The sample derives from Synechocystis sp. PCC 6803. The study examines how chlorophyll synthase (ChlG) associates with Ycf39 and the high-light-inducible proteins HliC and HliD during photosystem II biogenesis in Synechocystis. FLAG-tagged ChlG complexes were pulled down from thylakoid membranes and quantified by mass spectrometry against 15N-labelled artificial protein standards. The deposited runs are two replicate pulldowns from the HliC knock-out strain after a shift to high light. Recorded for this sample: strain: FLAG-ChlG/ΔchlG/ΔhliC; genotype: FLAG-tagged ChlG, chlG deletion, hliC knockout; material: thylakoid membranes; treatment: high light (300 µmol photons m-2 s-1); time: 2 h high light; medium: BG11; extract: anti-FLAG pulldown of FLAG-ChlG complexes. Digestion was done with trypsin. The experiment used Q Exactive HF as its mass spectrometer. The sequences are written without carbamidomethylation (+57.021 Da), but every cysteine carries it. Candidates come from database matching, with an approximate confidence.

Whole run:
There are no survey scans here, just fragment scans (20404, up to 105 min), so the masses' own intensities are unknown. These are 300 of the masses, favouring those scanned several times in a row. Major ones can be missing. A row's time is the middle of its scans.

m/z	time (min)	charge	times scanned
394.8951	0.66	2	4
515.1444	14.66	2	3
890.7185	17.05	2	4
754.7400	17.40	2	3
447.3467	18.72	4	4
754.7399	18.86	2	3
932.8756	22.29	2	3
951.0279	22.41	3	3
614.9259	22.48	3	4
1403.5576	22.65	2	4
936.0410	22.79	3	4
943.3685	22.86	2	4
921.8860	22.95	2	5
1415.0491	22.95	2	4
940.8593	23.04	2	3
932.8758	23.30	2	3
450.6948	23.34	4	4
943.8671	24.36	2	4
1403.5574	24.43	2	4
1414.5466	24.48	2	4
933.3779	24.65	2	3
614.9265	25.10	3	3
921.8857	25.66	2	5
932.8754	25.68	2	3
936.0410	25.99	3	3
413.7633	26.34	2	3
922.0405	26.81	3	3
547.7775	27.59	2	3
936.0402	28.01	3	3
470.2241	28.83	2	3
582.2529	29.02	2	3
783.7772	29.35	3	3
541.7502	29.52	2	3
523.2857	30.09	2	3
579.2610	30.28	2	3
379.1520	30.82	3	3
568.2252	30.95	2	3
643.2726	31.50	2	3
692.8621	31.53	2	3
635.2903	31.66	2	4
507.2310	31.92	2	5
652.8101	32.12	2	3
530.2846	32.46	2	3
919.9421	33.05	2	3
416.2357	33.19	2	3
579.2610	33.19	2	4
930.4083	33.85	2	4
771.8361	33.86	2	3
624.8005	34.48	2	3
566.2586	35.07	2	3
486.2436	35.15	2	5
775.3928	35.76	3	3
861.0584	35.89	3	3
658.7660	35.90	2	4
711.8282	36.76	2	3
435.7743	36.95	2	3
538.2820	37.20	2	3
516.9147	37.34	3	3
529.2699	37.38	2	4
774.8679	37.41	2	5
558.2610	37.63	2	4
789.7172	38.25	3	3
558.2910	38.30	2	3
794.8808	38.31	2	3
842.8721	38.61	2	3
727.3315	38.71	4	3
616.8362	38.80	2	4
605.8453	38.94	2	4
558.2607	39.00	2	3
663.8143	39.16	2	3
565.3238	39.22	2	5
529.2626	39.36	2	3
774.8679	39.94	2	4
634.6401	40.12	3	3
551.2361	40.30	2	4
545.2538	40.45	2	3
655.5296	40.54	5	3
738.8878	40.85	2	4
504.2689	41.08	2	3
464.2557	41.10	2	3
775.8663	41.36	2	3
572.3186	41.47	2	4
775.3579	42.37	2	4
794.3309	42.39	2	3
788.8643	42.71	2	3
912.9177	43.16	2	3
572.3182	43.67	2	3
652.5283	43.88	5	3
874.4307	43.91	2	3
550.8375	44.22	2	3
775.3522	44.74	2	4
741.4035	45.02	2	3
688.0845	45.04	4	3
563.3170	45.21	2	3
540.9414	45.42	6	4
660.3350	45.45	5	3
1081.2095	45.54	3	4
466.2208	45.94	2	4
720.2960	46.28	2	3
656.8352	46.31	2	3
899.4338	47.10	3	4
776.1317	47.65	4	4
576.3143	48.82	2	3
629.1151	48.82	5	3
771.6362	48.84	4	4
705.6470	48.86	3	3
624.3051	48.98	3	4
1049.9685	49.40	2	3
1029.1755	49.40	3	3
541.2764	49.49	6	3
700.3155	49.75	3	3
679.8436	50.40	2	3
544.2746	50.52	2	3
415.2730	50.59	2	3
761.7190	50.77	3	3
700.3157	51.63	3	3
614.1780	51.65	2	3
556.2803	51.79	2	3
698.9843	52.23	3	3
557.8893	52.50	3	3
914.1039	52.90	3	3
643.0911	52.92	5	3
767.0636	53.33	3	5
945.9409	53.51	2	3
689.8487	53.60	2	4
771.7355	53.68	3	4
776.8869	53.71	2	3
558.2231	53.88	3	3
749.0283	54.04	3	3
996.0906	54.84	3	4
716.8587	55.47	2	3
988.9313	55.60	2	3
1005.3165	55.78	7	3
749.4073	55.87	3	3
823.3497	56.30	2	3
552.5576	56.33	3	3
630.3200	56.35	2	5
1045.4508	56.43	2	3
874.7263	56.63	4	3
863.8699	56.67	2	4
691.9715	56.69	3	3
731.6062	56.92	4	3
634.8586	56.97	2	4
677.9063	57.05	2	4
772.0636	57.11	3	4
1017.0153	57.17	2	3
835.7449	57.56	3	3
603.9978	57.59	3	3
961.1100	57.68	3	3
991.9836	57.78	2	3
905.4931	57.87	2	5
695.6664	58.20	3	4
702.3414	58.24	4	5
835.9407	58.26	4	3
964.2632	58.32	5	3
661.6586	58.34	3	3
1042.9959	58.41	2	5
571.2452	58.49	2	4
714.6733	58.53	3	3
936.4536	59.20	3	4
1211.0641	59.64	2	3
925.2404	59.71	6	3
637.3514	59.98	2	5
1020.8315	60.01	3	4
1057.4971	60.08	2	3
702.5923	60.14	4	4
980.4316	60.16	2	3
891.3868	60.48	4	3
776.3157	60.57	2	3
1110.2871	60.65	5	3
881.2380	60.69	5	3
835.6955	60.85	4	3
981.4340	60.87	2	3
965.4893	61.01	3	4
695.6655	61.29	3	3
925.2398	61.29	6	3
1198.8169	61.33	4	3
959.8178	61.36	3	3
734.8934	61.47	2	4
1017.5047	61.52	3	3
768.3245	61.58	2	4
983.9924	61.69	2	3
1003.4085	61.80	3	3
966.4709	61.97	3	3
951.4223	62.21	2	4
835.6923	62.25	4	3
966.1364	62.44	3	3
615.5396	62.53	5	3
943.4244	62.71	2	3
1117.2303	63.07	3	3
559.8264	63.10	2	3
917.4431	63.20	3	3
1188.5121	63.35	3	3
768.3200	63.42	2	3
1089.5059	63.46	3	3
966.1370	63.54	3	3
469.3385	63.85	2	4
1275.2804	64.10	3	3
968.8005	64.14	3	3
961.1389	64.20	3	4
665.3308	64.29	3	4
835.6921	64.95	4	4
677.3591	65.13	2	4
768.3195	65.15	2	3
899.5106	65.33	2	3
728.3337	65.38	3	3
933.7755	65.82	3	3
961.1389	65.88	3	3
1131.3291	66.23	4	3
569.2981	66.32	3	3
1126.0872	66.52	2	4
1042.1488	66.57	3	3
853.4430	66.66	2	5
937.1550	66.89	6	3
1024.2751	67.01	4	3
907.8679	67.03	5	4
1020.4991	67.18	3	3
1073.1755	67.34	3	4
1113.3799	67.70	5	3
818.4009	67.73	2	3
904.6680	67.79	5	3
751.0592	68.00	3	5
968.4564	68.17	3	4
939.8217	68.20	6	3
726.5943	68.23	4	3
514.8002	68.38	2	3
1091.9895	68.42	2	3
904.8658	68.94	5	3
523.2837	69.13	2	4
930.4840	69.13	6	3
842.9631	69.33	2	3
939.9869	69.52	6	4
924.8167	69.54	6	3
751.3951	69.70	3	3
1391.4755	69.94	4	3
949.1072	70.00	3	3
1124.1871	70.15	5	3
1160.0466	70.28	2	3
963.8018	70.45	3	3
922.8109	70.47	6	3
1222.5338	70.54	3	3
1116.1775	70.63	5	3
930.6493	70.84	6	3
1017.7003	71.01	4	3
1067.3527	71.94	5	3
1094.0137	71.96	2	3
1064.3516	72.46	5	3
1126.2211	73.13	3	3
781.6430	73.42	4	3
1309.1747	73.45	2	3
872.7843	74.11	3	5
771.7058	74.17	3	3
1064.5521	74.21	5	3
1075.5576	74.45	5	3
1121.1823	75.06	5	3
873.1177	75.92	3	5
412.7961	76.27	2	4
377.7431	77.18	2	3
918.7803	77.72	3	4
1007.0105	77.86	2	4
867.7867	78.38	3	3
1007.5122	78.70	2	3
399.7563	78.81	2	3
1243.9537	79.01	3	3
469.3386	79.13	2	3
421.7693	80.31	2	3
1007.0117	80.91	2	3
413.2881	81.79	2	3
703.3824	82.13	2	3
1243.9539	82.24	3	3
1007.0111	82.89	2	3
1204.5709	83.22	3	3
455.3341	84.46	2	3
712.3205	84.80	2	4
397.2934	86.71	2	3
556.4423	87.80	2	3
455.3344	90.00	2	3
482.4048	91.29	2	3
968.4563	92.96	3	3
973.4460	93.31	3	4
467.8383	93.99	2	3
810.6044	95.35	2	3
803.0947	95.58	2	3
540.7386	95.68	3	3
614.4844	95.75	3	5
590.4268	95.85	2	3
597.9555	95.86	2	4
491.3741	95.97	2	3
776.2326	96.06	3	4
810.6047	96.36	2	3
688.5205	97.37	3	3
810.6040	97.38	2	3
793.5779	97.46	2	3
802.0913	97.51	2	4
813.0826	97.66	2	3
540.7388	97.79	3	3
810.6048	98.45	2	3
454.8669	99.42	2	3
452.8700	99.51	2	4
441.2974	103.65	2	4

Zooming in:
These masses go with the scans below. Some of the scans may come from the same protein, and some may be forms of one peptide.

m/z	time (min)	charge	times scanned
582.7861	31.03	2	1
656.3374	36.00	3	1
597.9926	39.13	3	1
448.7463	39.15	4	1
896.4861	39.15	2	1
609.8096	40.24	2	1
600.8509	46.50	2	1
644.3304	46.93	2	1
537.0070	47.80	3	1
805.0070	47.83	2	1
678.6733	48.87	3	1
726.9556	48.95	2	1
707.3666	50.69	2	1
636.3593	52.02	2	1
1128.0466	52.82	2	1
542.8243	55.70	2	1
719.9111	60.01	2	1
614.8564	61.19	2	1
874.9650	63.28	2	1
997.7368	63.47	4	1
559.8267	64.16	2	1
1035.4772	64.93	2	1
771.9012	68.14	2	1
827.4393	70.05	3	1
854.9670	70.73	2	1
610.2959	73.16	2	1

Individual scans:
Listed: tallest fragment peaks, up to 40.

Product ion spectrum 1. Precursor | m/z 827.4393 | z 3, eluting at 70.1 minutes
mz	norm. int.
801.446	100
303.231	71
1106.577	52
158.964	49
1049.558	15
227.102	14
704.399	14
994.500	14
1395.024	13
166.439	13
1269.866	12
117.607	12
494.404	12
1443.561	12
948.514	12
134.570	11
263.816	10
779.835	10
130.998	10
Suggested sequence: SAINELDHILPEVTFPTVESLR
Certainty: low, 60%
Other possibilities: something else (low, 40%)
Source protein: Slr7012 protein (slr7012, Q6ZEI6), if the peptide is right
Peaks accounted for: 227.102 -> internal-PE | 704.399 -> y6 | 801.446 -> y7 | 948.514 -> y8 | 1049.558 -> y9 | 1106.577 -> b10

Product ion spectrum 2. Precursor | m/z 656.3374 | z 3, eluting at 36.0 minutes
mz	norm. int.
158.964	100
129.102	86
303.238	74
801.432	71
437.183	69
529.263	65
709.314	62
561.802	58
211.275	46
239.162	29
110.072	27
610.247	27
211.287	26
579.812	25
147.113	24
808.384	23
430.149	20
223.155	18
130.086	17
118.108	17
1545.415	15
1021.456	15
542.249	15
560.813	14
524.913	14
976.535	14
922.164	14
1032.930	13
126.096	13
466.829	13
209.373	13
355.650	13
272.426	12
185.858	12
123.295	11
Suggested sequence: HLDEDVVTEKPDTEVIK
Certainty: high, 90%
Source protein: DNA-directed RNA polymerase subunit gamma (rpoC1, P74177)
Peaks accounted for: 110.072 -> imm. H | 129.102 -> y1-18 | 130.086 -> y1-17 | 147.113 -> y1 | 223.155 -> a2 | 542.249 -> internal-PDTEV | 610.247 -> b5 | 709.314 -> b6 | 801.432 -> y7 | 808.384 -> b7

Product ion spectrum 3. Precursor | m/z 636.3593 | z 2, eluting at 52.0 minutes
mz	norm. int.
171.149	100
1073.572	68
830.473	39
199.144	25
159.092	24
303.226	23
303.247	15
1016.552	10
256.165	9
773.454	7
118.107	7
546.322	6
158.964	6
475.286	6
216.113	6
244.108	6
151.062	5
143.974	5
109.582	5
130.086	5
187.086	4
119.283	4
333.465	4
Suggested sequence: VVGWGNLANTIK
Certainty: very high, 99%
Source protein: Thylakoid-associated single-stranded DNA-binding protein slr1034 (slr1034, P73145)
Peaks accounted for: 130.086 -> y1-17 | 159.092 -> imm. W | 171.149 -> a2 | 199.144 -> b2 | 216.113 -> internal-GW-28 | 244.108 -> internal-GW | 256.165 -> b3 | 475.286 -> y4 | 546.322 -> y5 | 773.454 -> y7 | 830.473 -> y8 | 1016.552 -> y9 | 1073.572 -> y10

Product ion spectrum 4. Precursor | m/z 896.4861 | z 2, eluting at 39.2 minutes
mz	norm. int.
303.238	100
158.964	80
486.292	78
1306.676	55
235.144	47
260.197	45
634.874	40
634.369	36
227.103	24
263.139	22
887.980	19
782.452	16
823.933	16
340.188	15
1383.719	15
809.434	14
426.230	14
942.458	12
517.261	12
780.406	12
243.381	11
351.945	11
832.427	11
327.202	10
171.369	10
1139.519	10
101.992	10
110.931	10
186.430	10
Suggested sequence: YVFDVRPEATKPEIK
Certainty: high, 90%
Source protein: Large ribosomal subunit protein uL23 (rplW, P73318)
Peaks accounted for: 227.103 -> internal-PE | 235.144 -> a2 | 260.197 -> y2 | 263.139 -> b2 | 327.202 -> internal-TKP | 340.188 -> internal-PEI | 486.292 -> y4 | 634.369 -> y11^2+ | 634.874 -> y11^2+ isotope | 780.406 -> b6 | 887.980 -> precursor-17^2+ | 1306.676 -> b11

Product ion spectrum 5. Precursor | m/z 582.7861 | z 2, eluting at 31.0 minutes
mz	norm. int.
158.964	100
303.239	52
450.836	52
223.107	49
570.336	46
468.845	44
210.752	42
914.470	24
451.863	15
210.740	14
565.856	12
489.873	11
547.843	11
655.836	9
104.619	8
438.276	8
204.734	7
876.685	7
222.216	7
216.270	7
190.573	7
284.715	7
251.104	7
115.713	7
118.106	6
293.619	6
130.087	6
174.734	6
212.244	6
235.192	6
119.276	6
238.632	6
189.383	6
Suggested sequence: SYTDQPQIGR
Certainty: low, 60%
Other possibilities: something else (low, 40%)
Source protein: DNA-directed RNA polymerase subunit alpha (rpoA, P73297), if the peptide is right
Peaks accounted for: 223.107 -> a2 | 251.104 -> b2 | 570.336 -> y5 | 914.470 -> y8

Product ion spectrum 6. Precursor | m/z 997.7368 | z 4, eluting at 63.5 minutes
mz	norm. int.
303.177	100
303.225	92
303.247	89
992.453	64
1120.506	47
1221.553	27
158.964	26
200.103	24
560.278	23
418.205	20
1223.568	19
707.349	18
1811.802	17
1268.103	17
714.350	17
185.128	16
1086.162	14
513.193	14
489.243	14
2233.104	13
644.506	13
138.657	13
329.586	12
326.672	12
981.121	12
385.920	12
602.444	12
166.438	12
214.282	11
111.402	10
Suggested sequence: ALTDNAQSLVNGAAQAVYNKFPYTTQTQGNNFAADQR
Certainty: high, 90%
Source protein: C-phycocyanin alpha subunit (cpcA, Q54715)
Peaks accounted for: 185.128 -> b2 | 200.103 -> internal-AQ | 303.177 -> y2 | 418.205 -> y3 | 489.243 -> y4 | 560.278 -> y5 | 707.349 -> y6 | 714.350 -> b7 | 992.453 -> y9 | 1120.506 -> y10 | 1221.553 -> y11 | 1223.568 -> y21-17^2+ | 1811.802 -> y16

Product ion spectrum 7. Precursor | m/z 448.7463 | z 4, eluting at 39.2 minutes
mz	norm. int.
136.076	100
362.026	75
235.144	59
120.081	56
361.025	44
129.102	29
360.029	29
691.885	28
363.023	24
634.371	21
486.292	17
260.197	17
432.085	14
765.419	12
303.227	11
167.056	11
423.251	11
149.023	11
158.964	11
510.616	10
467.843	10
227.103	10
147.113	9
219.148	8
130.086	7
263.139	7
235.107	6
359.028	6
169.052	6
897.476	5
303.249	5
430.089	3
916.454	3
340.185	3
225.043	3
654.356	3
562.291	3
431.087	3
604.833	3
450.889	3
The same neutral mass as scan 4, in a different charge state and at about the same time. Shared peaks include that scan's b2, y2, y4 and y11^2+.
Suggested sequence: YVFDVRPEATKPEIK
Certainty: high, 90%
Source protein: Large ribosomal subunit protein uL23 (rplW, P73318)
Peaks accounted for: 120.081 -> imm. F | 129.102 -> y1-18 | 130.086 -> y1-17 | 136.076 -> imm. Y | 147.113 -> y1 | 227.103 -> internal-PE | 235.144 -> a2 | 260.197 -> y2 | 263.139 -> b2 | 340.185 -> internal-PEI | 423.251 -> y11^3+ | 486.292 -> y4 | 510.616 -> y13^3+ | 634.371 -> y11^2+ | 691.885 -> y12^2+ | 765.419 -> y13^2+

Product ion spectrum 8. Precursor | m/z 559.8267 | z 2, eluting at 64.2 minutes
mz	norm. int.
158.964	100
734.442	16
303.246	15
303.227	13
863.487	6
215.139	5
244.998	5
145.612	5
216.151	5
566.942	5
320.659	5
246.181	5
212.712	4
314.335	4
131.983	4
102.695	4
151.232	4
Suggested sequence: AAIELLFDVK
Certainty: high, 90%
Source protein: Large ribosomal subunit protein uL23 (rplW, P73318)
Peaks accounted for: 246.181 -> y2 | 734.442 -> y6 | 863.487 -> y7

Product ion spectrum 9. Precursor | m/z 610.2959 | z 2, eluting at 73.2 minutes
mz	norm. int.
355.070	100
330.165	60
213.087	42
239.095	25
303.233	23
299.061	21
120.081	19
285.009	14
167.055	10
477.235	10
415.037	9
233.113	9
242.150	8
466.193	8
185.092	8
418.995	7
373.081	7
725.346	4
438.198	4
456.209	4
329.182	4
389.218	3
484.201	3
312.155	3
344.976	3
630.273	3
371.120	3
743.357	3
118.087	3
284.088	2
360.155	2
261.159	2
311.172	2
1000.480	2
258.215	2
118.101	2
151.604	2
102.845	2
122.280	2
Suggested sequence: EGDSIQLFPDV
Certainty: very high, 99%
Source protein: Large ribosomal subunit protein uL23 (rplW, P73318)
Peaks accounted for: 118.087 -> y1 | 120.081 -> imm. F | 233.113 -> y2 | 284.088 -> b3-18 | 311.172 -> internal-SIQ-18 | 312.155 -> y3-18 | 329.182 -> internal-SIQ | 330.165 -> y3 | 360.155 -> internal-FPD | 371.120 -> b4-18 | 389.218 -> internal-QLF | 477.235 -> y4 | 484.201 -> b5-18 | 630.273 -> b6 | 725.346 -> b7-18 | 743.357 -> b7

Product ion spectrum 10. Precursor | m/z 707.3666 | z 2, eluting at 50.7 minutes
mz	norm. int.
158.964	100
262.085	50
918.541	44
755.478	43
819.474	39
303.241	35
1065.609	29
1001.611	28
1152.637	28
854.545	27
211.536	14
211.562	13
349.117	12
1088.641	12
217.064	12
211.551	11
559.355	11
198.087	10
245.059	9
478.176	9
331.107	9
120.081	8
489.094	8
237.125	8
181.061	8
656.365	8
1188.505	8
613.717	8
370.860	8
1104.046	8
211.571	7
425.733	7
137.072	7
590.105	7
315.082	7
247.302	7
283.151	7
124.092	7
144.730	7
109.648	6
Suggested sequence: M(ox)NSFVLM(ox)ATVIR
Certainty: high, 90%
Source protein: Thylakoid-associated single-stranded DNA-binding protein slr1034 (slr1034, P73145)
Peaks accounted for: 120.081 -> imm. F | 198.087 -> b2-64 | 245.059 -> b2-17 | 262.085 -> b2 | 331.107 -> b3-18 | 349.117 -> b3 | 478.176 -> b4-18 | 559.355 -> y5 | 755.478 -> y7-64 | 819.474 -> y7 | 854.545 -> y8-64 | 918.541 -> y8 | 1001.611 -> y9-64 | 1065.609 -> y9 | 1088.641 -> y10-64 | 1152.637 -> y10

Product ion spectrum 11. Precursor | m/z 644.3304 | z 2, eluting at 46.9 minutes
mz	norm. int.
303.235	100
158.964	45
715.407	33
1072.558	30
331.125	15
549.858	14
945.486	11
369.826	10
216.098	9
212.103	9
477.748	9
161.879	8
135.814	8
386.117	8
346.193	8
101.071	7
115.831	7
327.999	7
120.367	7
Suggested sequence: SQDLEAIENLR
Certainty: high, 90%
Source protein: Sll1687 protein (sll1687, P73713)
Peaks accounted for: 101.071 -> imm. Q | 216.098 -> b2 | 331.125 -> b3 | 715.407 -> y6 | 1072.558 -> y9

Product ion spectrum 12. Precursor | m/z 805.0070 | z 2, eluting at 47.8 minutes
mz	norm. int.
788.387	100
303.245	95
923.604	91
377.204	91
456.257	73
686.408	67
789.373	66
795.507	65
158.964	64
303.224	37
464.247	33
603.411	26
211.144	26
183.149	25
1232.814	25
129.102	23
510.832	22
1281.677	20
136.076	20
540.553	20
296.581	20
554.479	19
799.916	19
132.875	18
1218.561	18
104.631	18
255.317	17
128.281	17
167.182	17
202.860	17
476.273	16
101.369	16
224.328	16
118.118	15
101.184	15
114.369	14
Suggested sequence: RLADLIIKPIVTEK
Certainty: high, 90%
Source protein: Large ribosomal subunit protein uL23 (rplW, P73318)
Peaks accounted for: 129.102 -> y1-18 | 377.204 -> y3 | 456.257 -> b4 | 476.273 -> y4 | 510.832 -> b9^2+ | 686.408 -> y6 | 795.507 -> b7 | 923.604 -> b8 | 1232.814 -> b11

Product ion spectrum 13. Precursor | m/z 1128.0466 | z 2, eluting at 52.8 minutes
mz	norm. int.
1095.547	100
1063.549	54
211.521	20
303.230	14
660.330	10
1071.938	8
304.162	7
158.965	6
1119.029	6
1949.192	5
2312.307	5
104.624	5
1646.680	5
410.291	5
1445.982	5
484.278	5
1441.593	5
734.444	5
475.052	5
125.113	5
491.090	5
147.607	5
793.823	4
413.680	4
Suggested sequence: no reliable match

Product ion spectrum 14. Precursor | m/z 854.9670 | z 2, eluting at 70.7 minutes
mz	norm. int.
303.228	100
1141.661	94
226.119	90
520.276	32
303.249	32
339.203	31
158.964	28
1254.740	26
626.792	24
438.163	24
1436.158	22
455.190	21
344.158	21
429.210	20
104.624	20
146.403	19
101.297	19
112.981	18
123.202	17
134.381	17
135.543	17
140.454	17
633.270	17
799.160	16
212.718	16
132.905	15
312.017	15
Suggested sequence: DNPQLPNLLLAPEFK
Certainty: low, 60%
Other possibilities: something else (low, 40%)
Source protein: 6-phosphogluconate dehydrogenase, decarboxylating (gnd, P52208), if the peptide is right
Peaks accounted for: 339.203 -> internal-PQL | 438.163 -> b4-17 | 455.190 -> b4 | 520.276 -> y4 | 1141.661 -> y10 | 1254.740 -> y11

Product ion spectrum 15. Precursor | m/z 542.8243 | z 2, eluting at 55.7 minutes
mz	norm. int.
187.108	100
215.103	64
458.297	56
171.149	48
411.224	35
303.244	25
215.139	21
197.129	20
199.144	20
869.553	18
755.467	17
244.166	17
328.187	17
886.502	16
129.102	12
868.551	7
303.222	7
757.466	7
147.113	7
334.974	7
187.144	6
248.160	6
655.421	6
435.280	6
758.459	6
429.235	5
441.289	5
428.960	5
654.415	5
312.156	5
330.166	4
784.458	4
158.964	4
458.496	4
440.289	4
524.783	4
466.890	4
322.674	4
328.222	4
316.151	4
Suggested sequence: VVEWLPLTK
Certainty: very high, 99%
Source protein: Ssr0332 protein (ssr0332, P74797)
Peaks accounted for: 129.102 -> y1-18 | 147.113 -> y1 | 171.149 -> a2 | 199.144 -> b2 | 248.160 -> y2 | 328.187 -> b3 | 440.289 -> y4-18 | 458.297 -> y4 | 757.466 -> y6 | 886.502 -> y7

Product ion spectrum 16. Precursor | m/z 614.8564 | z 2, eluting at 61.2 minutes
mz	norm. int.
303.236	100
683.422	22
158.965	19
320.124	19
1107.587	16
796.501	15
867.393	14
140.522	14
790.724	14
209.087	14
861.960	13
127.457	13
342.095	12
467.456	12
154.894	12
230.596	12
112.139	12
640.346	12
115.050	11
Suggested sequence: FGDLLLLQGPR
Certainty: high, 90%
Source protein: Uncharacterized transporter sll0640 (sll0640, P72958)
Peaks accounted for: 320.124 -> b3 | 683.422 -> y6 | 796.501 -> y7

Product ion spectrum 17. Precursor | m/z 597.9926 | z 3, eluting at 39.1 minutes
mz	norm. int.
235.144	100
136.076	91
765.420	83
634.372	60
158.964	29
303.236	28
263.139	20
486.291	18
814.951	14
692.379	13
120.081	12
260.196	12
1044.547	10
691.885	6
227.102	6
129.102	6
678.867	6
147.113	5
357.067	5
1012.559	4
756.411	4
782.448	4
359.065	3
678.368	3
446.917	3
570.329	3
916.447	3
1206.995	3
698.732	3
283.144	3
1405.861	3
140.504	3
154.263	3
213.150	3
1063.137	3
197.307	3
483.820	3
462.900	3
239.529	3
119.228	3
The same neutral mass as scan 7, at another charge and at about the same time. Shared peaks include that scan's b2, y1, y2, y4, y11^2+, y12^2+ and y13^2+.
Suggested sequence: YVFDVRPEATKPEIK
Certainty: very high, 99%
Source protein: Large ribosomal subunit protein uL23 (rplW, P73318)
Peaks accounted for: 120.081 -> imm. F | 129.102 -> y1-18 | 136.076 -> imm. Y | 147.113 -> y1 | 227.102 -> internal-PE | 235.144 -> a2 | 260.196 -> y2 | 263.139 -> b2 | 486.291 -> y4 | 634.372 -> y11^2+ | 691.885 -> y12^2+ | 756.411 -> y13-18^2+ | 765.420 -> y13^2+ | 814.951 -> y14^2+ | 1012.559 -> y9

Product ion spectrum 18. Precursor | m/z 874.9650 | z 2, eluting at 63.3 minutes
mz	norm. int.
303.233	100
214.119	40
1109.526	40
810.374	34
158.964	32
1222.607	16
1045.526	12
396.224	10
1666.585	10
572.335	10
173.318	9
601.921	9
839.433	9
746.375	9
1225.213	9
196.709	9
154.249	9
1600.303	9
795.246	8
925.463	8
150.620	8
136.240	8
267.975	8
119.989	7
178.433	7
Suggested sequence: VNISLLDALSSTM(ox)VNR
Certainty: high, 90%
Source protein: Thylakoid-associated protein slr0729 (slr0729, P72673)
Peaks accounted for: 214.119 -> b2 | 396.224 -> b4-18 | 746.375 -> y7-64 | 810.374 -> y7 | 1045.526 -> y10-64 | 1109.526 -> y10 | 1222.607 -> y11

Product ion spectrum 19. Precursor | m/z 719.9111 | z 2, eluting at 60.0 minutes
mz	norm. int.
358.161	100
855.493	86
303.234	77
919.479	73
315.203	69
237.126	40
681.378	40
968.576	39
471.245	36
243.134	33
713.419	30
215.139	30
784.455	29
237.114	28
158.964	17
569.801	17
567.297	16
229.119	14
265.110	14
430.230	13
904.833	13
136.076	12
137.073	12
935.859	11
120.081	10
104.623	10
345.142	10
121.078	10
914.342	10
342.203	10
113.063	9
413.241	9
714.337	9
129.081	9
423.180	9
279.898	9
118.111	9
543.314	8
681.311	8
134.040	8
Suggested sequence: IEDLIAAGIIDPAK
Certainty: very high, 99%
Source protein: Chaperonin GroEL 2 (groEL2, P22034)
Peaks accounted for: 215.139 -> a2 | 229.119 -> internal-DL | 243.134 -> b2 | 315.203 -> y3 | 342.203 -> internal-DLI | 358.161 -> b3 | 413.241 -> internal-DLIA | 430.230 -> y4 | 471.245 -> b4 | 543.314 -> y5 | 713.419 -> y7 | 784.455 -> y8 | 855.493 -> y9 | 968.576 -> y10

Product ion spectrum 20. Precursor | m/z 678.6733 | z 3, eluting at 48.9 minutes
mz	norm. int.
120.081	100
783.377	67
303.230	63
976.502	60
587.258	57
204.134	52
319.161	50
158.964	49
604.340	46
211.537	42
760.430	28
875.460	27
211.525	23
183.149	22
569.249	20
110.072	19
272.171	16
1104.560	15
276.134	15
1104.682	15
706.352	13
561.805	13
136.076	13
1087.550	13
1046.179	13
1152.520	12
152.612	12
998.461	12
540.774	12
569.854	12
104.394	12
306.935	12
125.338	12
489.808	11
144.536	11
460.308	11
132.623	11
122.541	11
Suggested sequence: HSQSFPVFQTDGVLNTTR
Certainty: high, 90%
Source protein: Slr7012 protein (slr7012, Q6ZEI6)
Peaks accounted for: 110.072 -> imm. H | 120.081 -> imm. F | 276.134 -> internal-FQ | 569.249 -> b5-18 | 587.258 -> b5 | 604.340 -> y5 | 760.430 -> y7 | 783.377 -> b7 | 875.460 -> y8 | 976.502 -> y9 | 1104.560 -> y10

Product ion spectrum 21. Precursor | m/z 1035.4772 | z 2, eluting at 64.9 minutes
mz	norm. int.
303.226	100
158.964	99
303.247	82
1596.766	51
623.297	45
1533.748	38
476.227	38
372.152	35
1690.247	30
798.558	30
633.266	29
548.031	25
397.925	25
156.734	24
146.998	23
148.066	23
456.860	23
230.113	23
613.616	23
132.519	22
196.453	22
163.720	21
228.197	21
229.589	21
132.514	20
Suggested sequence: ENQTPVCEFLVEFPGM(ox)R as its M+1 isotope
Certainty: moderate, 70%
Other possibilities: something else (very low, 30%)
Source protein: Thylakoid-associated single-stranded DNA-binding protein slr1034 (slr1034, P73145), if the peptide is right
Peaks accounted for: 372.152 -> b3 | 476.227 -> y4 | 623.297 -> y5 | 1596.766 -> y13

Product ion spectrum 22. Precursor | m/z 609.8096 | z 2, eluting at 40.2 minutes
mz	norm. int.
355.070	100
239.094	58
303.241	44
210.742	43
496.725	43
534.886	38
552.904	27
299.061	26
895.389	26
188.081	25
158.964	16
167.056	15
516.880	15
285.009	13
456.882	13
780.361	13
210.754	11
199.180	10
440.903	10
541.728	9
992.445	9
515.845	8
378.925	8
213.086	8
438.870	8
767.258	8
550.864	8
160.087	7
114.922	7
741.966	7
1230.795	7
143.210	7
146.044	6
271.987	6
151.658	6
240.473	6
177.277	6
Suggested sequence: LLPDGNGEFTR
Certainty: high, 90%
Source protein: Peroxiredoxin sll1621 (sll1621, P73728)
Peaks accounted for: 199.180 -> a2 | 496.725 -> y9^2+ | 780.361 -> y7 | 895.389 -> y8 | 992.445 -> y9

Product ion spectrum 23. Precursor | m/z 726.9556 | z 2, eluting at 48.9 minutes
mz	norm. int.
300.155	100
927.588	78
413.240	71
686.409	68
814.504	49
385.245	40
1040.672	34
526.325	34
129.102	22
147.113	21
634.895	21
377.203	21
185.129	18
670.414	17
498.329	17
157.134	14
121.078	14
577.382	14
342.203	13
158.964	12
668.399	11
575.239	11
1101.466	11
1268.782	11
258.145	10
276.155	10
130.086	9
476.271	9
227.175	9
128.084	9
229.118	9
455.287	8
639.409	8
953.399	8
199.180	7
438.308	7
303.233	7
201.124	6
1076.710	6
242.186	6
Relative to scan 12, the neutral mass is about 156.10 Da lighter. Recurring here: scan 12's y3, y4 and y6. Shifted by that mass: scan 12's b4 to 300.155 (b3 here), b7 to 639.409 (b6 here), b11 to 1076.710 (b10 here).
Suggested sequence: LADLIIKPIVTEK
Certainty: very high, 99%
Source protein: Large ribosomal subunit protein uL23 (rplW, P73318)
Peaks accounted for: 129.102 -> y1-18 | 130.086 -> y1-17 | 147.113 -> y1 | 157.134 -> a2 | 185.129 -> b2 | 199.180 -> internal-LI-28 | 201.124 -> internal-VT | 227.175 -> internal-LI | 229.118 -> internal-DL | 242.186 -> internal-IK | 258.145 -> y2-18 | 276.155 -> y2 | 300.155 -> b3 | 342.203 -> internal-DLI | 377.203 -> y3 | 385.245 -> a4 | 413.240 -> b4 | 438.308 -> internal-KPIV | 455.287 -> internal-DLII | 476.271 -> y4 | 498.329 -> a5 | 526.325 -> b5 | 577.382 -> y10^2+ | 634.895 -> y11^2+ | 639.409 -> b6 | 668.399 -> y6-18 | 670.414 -> y12^2+ | 686.409 -> y6 | 814.504 -> y7 | 927.588 -> y8 | 1040.672 -> y9 | 1076.710 -> b10 | 1268.782 -> y11

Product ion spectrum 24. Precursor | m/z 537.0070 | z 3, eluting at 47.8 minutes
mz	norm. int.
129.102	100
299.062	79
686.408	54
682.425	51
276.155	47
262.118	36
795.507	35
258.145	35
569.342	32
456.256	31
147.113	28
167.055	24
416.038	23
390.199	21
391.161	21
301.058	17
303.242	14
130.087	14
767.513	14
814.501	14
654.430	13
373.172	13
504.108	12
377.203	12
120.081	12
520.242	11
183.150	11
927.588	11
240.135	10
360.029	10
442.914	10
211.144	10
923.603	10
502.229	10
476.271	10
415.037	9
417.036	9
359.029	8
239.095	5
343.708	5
Same neutral mass as scan 12, in a different charge state and at about the same time. Shared peaks include scan 12's b4, b7, b8, y3, y4 and y6.
Suggested sequence: RLADLIIKPIVTEK
Certainty: very high, 99%
Source protein: Large ribosomal subunit protein uL23 (rplW, P73318)
Peaks accounted for: 129.102 -> y1-18 | 130.087 -> y1-17 | 147.113 -> y1 | 183.150 -> internal-PI-28 | 211.144 -> internal-PI | 258.145 -> y2-18 | 276.155 -> y2 | 343.708 -> y6^2+ | 377.203 -> y3 | 456.256 -> b4 | 476.271 -> y4 | 569.342 -> b5 | 654.430 -> a6 | 682.425 -> b6 | 686.408 -> y6 | 767.513 -> a7 | 795.507 -> b7 | 814.501 -> y7 | 923.603 -> b8 | 927.588 -> y8

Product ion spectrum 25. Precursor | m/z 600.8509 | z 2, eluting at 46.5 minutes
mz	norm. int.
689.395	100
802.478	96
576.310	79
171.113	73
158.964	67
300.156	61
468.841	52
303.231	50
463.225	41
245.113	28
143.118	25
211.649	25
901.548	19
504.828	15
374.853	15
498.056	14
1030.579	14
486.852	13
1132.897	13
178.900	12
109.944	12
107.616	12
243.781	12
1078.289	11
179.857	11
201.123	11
Suggested sequence: VAEVLILSNSR
Certainty: very high, 99%
Source protein: Uncharacterized transporter sll0640 (sll0640, P72958)
Peaks accounted for: 143.118 -> a2 | 171.113 -> b2 | 201.123 -> internal-LS | 300.156 -> b3 | 463.225 -> y4 | 576.310 -> y5 | 689.395 -> y6 | 802.478 -> y7 | 901.548 -> y8

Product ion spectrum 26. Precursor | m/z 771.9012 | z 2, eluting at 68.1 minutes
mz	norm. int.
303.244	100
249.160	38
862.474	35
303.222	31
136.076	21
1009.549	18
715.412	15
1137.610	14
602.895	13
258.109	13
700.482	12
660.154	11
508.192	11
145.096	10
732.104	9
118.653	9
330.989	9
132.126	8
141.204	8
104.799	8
Suggested sequence: YLEQFFLQEIGR
Certainty: high, 90%
Source protein: Sll1687 protein (sll1687, P73713)
Peaks accounted for: 136.076 -> imm. Y | 249.160 -> a2 | 715.412 -> y6 | 862.474 -> y7 | 1009.549 -> y8 | 1137.610 -> y9

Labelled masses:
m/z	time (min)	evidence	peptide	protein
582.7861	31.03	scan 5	SYTDQPQIGR (uncertain)	rpoA, if the peptide is right
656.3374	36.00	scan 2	HLDEDVVTEKPDTEVIK	rpoC1
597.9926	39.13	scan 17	YVFDVRPEATKPEIK	rplW
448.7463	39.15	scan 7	YVFDVRPEATKPEIK	rplW
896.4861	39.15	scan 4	YVFDVRPEATKPEIK	rplW
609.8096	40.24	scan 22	LLPDGNGEFTR	sll1621
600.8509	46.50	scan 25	VAEVLILSNSR	sll0640
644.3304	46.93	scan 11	SQDLEAIENLR	Sll1687 protein (P73713)
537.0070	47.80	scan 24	RLADLIIKPIVTEK	rplW
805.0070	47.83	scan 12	RLADLIIKPIVTEK	rplW
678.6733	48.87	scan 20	HSQSFPVFQTDGVLNTTR	Slr7012 protein (Q6ZEI6)
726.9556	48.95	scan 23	LADLIIKPIVTEK	rplW
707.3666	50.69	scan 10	M(ox)NSFVLM(ox)ATVIR	slr1034
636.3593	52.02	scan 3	VVGWGNLANTIK	slr1034
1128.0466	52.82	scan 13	no label	-
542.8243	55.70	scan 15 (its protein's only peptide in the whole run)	VVEWLPLTK	Ssr0332 protein (P74797) (rests on one peptide)
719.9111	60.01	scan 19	IEDLIAAGIIDPAK	groEL2
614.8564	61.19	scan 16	FGDLLLLQGPR	sll0640
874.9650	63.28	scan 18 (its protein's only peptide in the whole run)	VNISLLDALSSTM(ox)VNR	slr0729 (rests on one peptide)
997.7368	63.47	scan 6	ALTDNAQSLVNGAAQAVYNKFPYTTQTQGNNFAADQR	cpcA
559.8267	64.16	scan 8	AAIELLFDVK	rplW
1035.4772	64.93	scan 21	ENQTPVCEFLVEFPGM(ox)R as its M+1 isotope (uncertain)	slr1034, if the peptide is right
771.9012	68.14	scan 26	YLEQFFLQEIGR	Sll1687 protein (P73713)
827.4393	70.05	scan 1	SAINELDHILPEVTFPTVESLR (uncertain)	Slr7012 protein (Q6ZEI6), if the peptide is right
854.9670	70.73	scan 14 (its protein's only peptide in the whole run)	DNPQLPNLLLAPEFK (uncertain)	gnd, if the peptide is right (rests on one peptide)
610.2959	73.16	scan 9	EGDSIQLFPDV	rplW

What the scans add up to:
- Scans 3 and 10: 2 peptides of Thylakoid-associated single-stranded DNA-binding protein slr1034 (slr1034, P73145). These scans cover residues 1-12 and 47-58 of its 129 residues. Scan 21 may belong here too.
- Scans 4, 7, 8, 9, 12, 17, 23 and 24: 5 peptides of Large ribosomal subunit protein uL23 (rplW, P73318). These scans cover residues 9-22, 32-56 and 91-101 of its 101 residues.
- Scans 11 and 26: 2 peptides of Sll1687 protein (sll1687, P73713). These scans cover residues 527-537 and 814-825 of its 970 residues.
- Scans 16 and 25: 2 peptides of Uncharacterized transporter sll0640 (sll0640, P72958). These scans cover residues 328-338 and 378-388 of its 612 residues.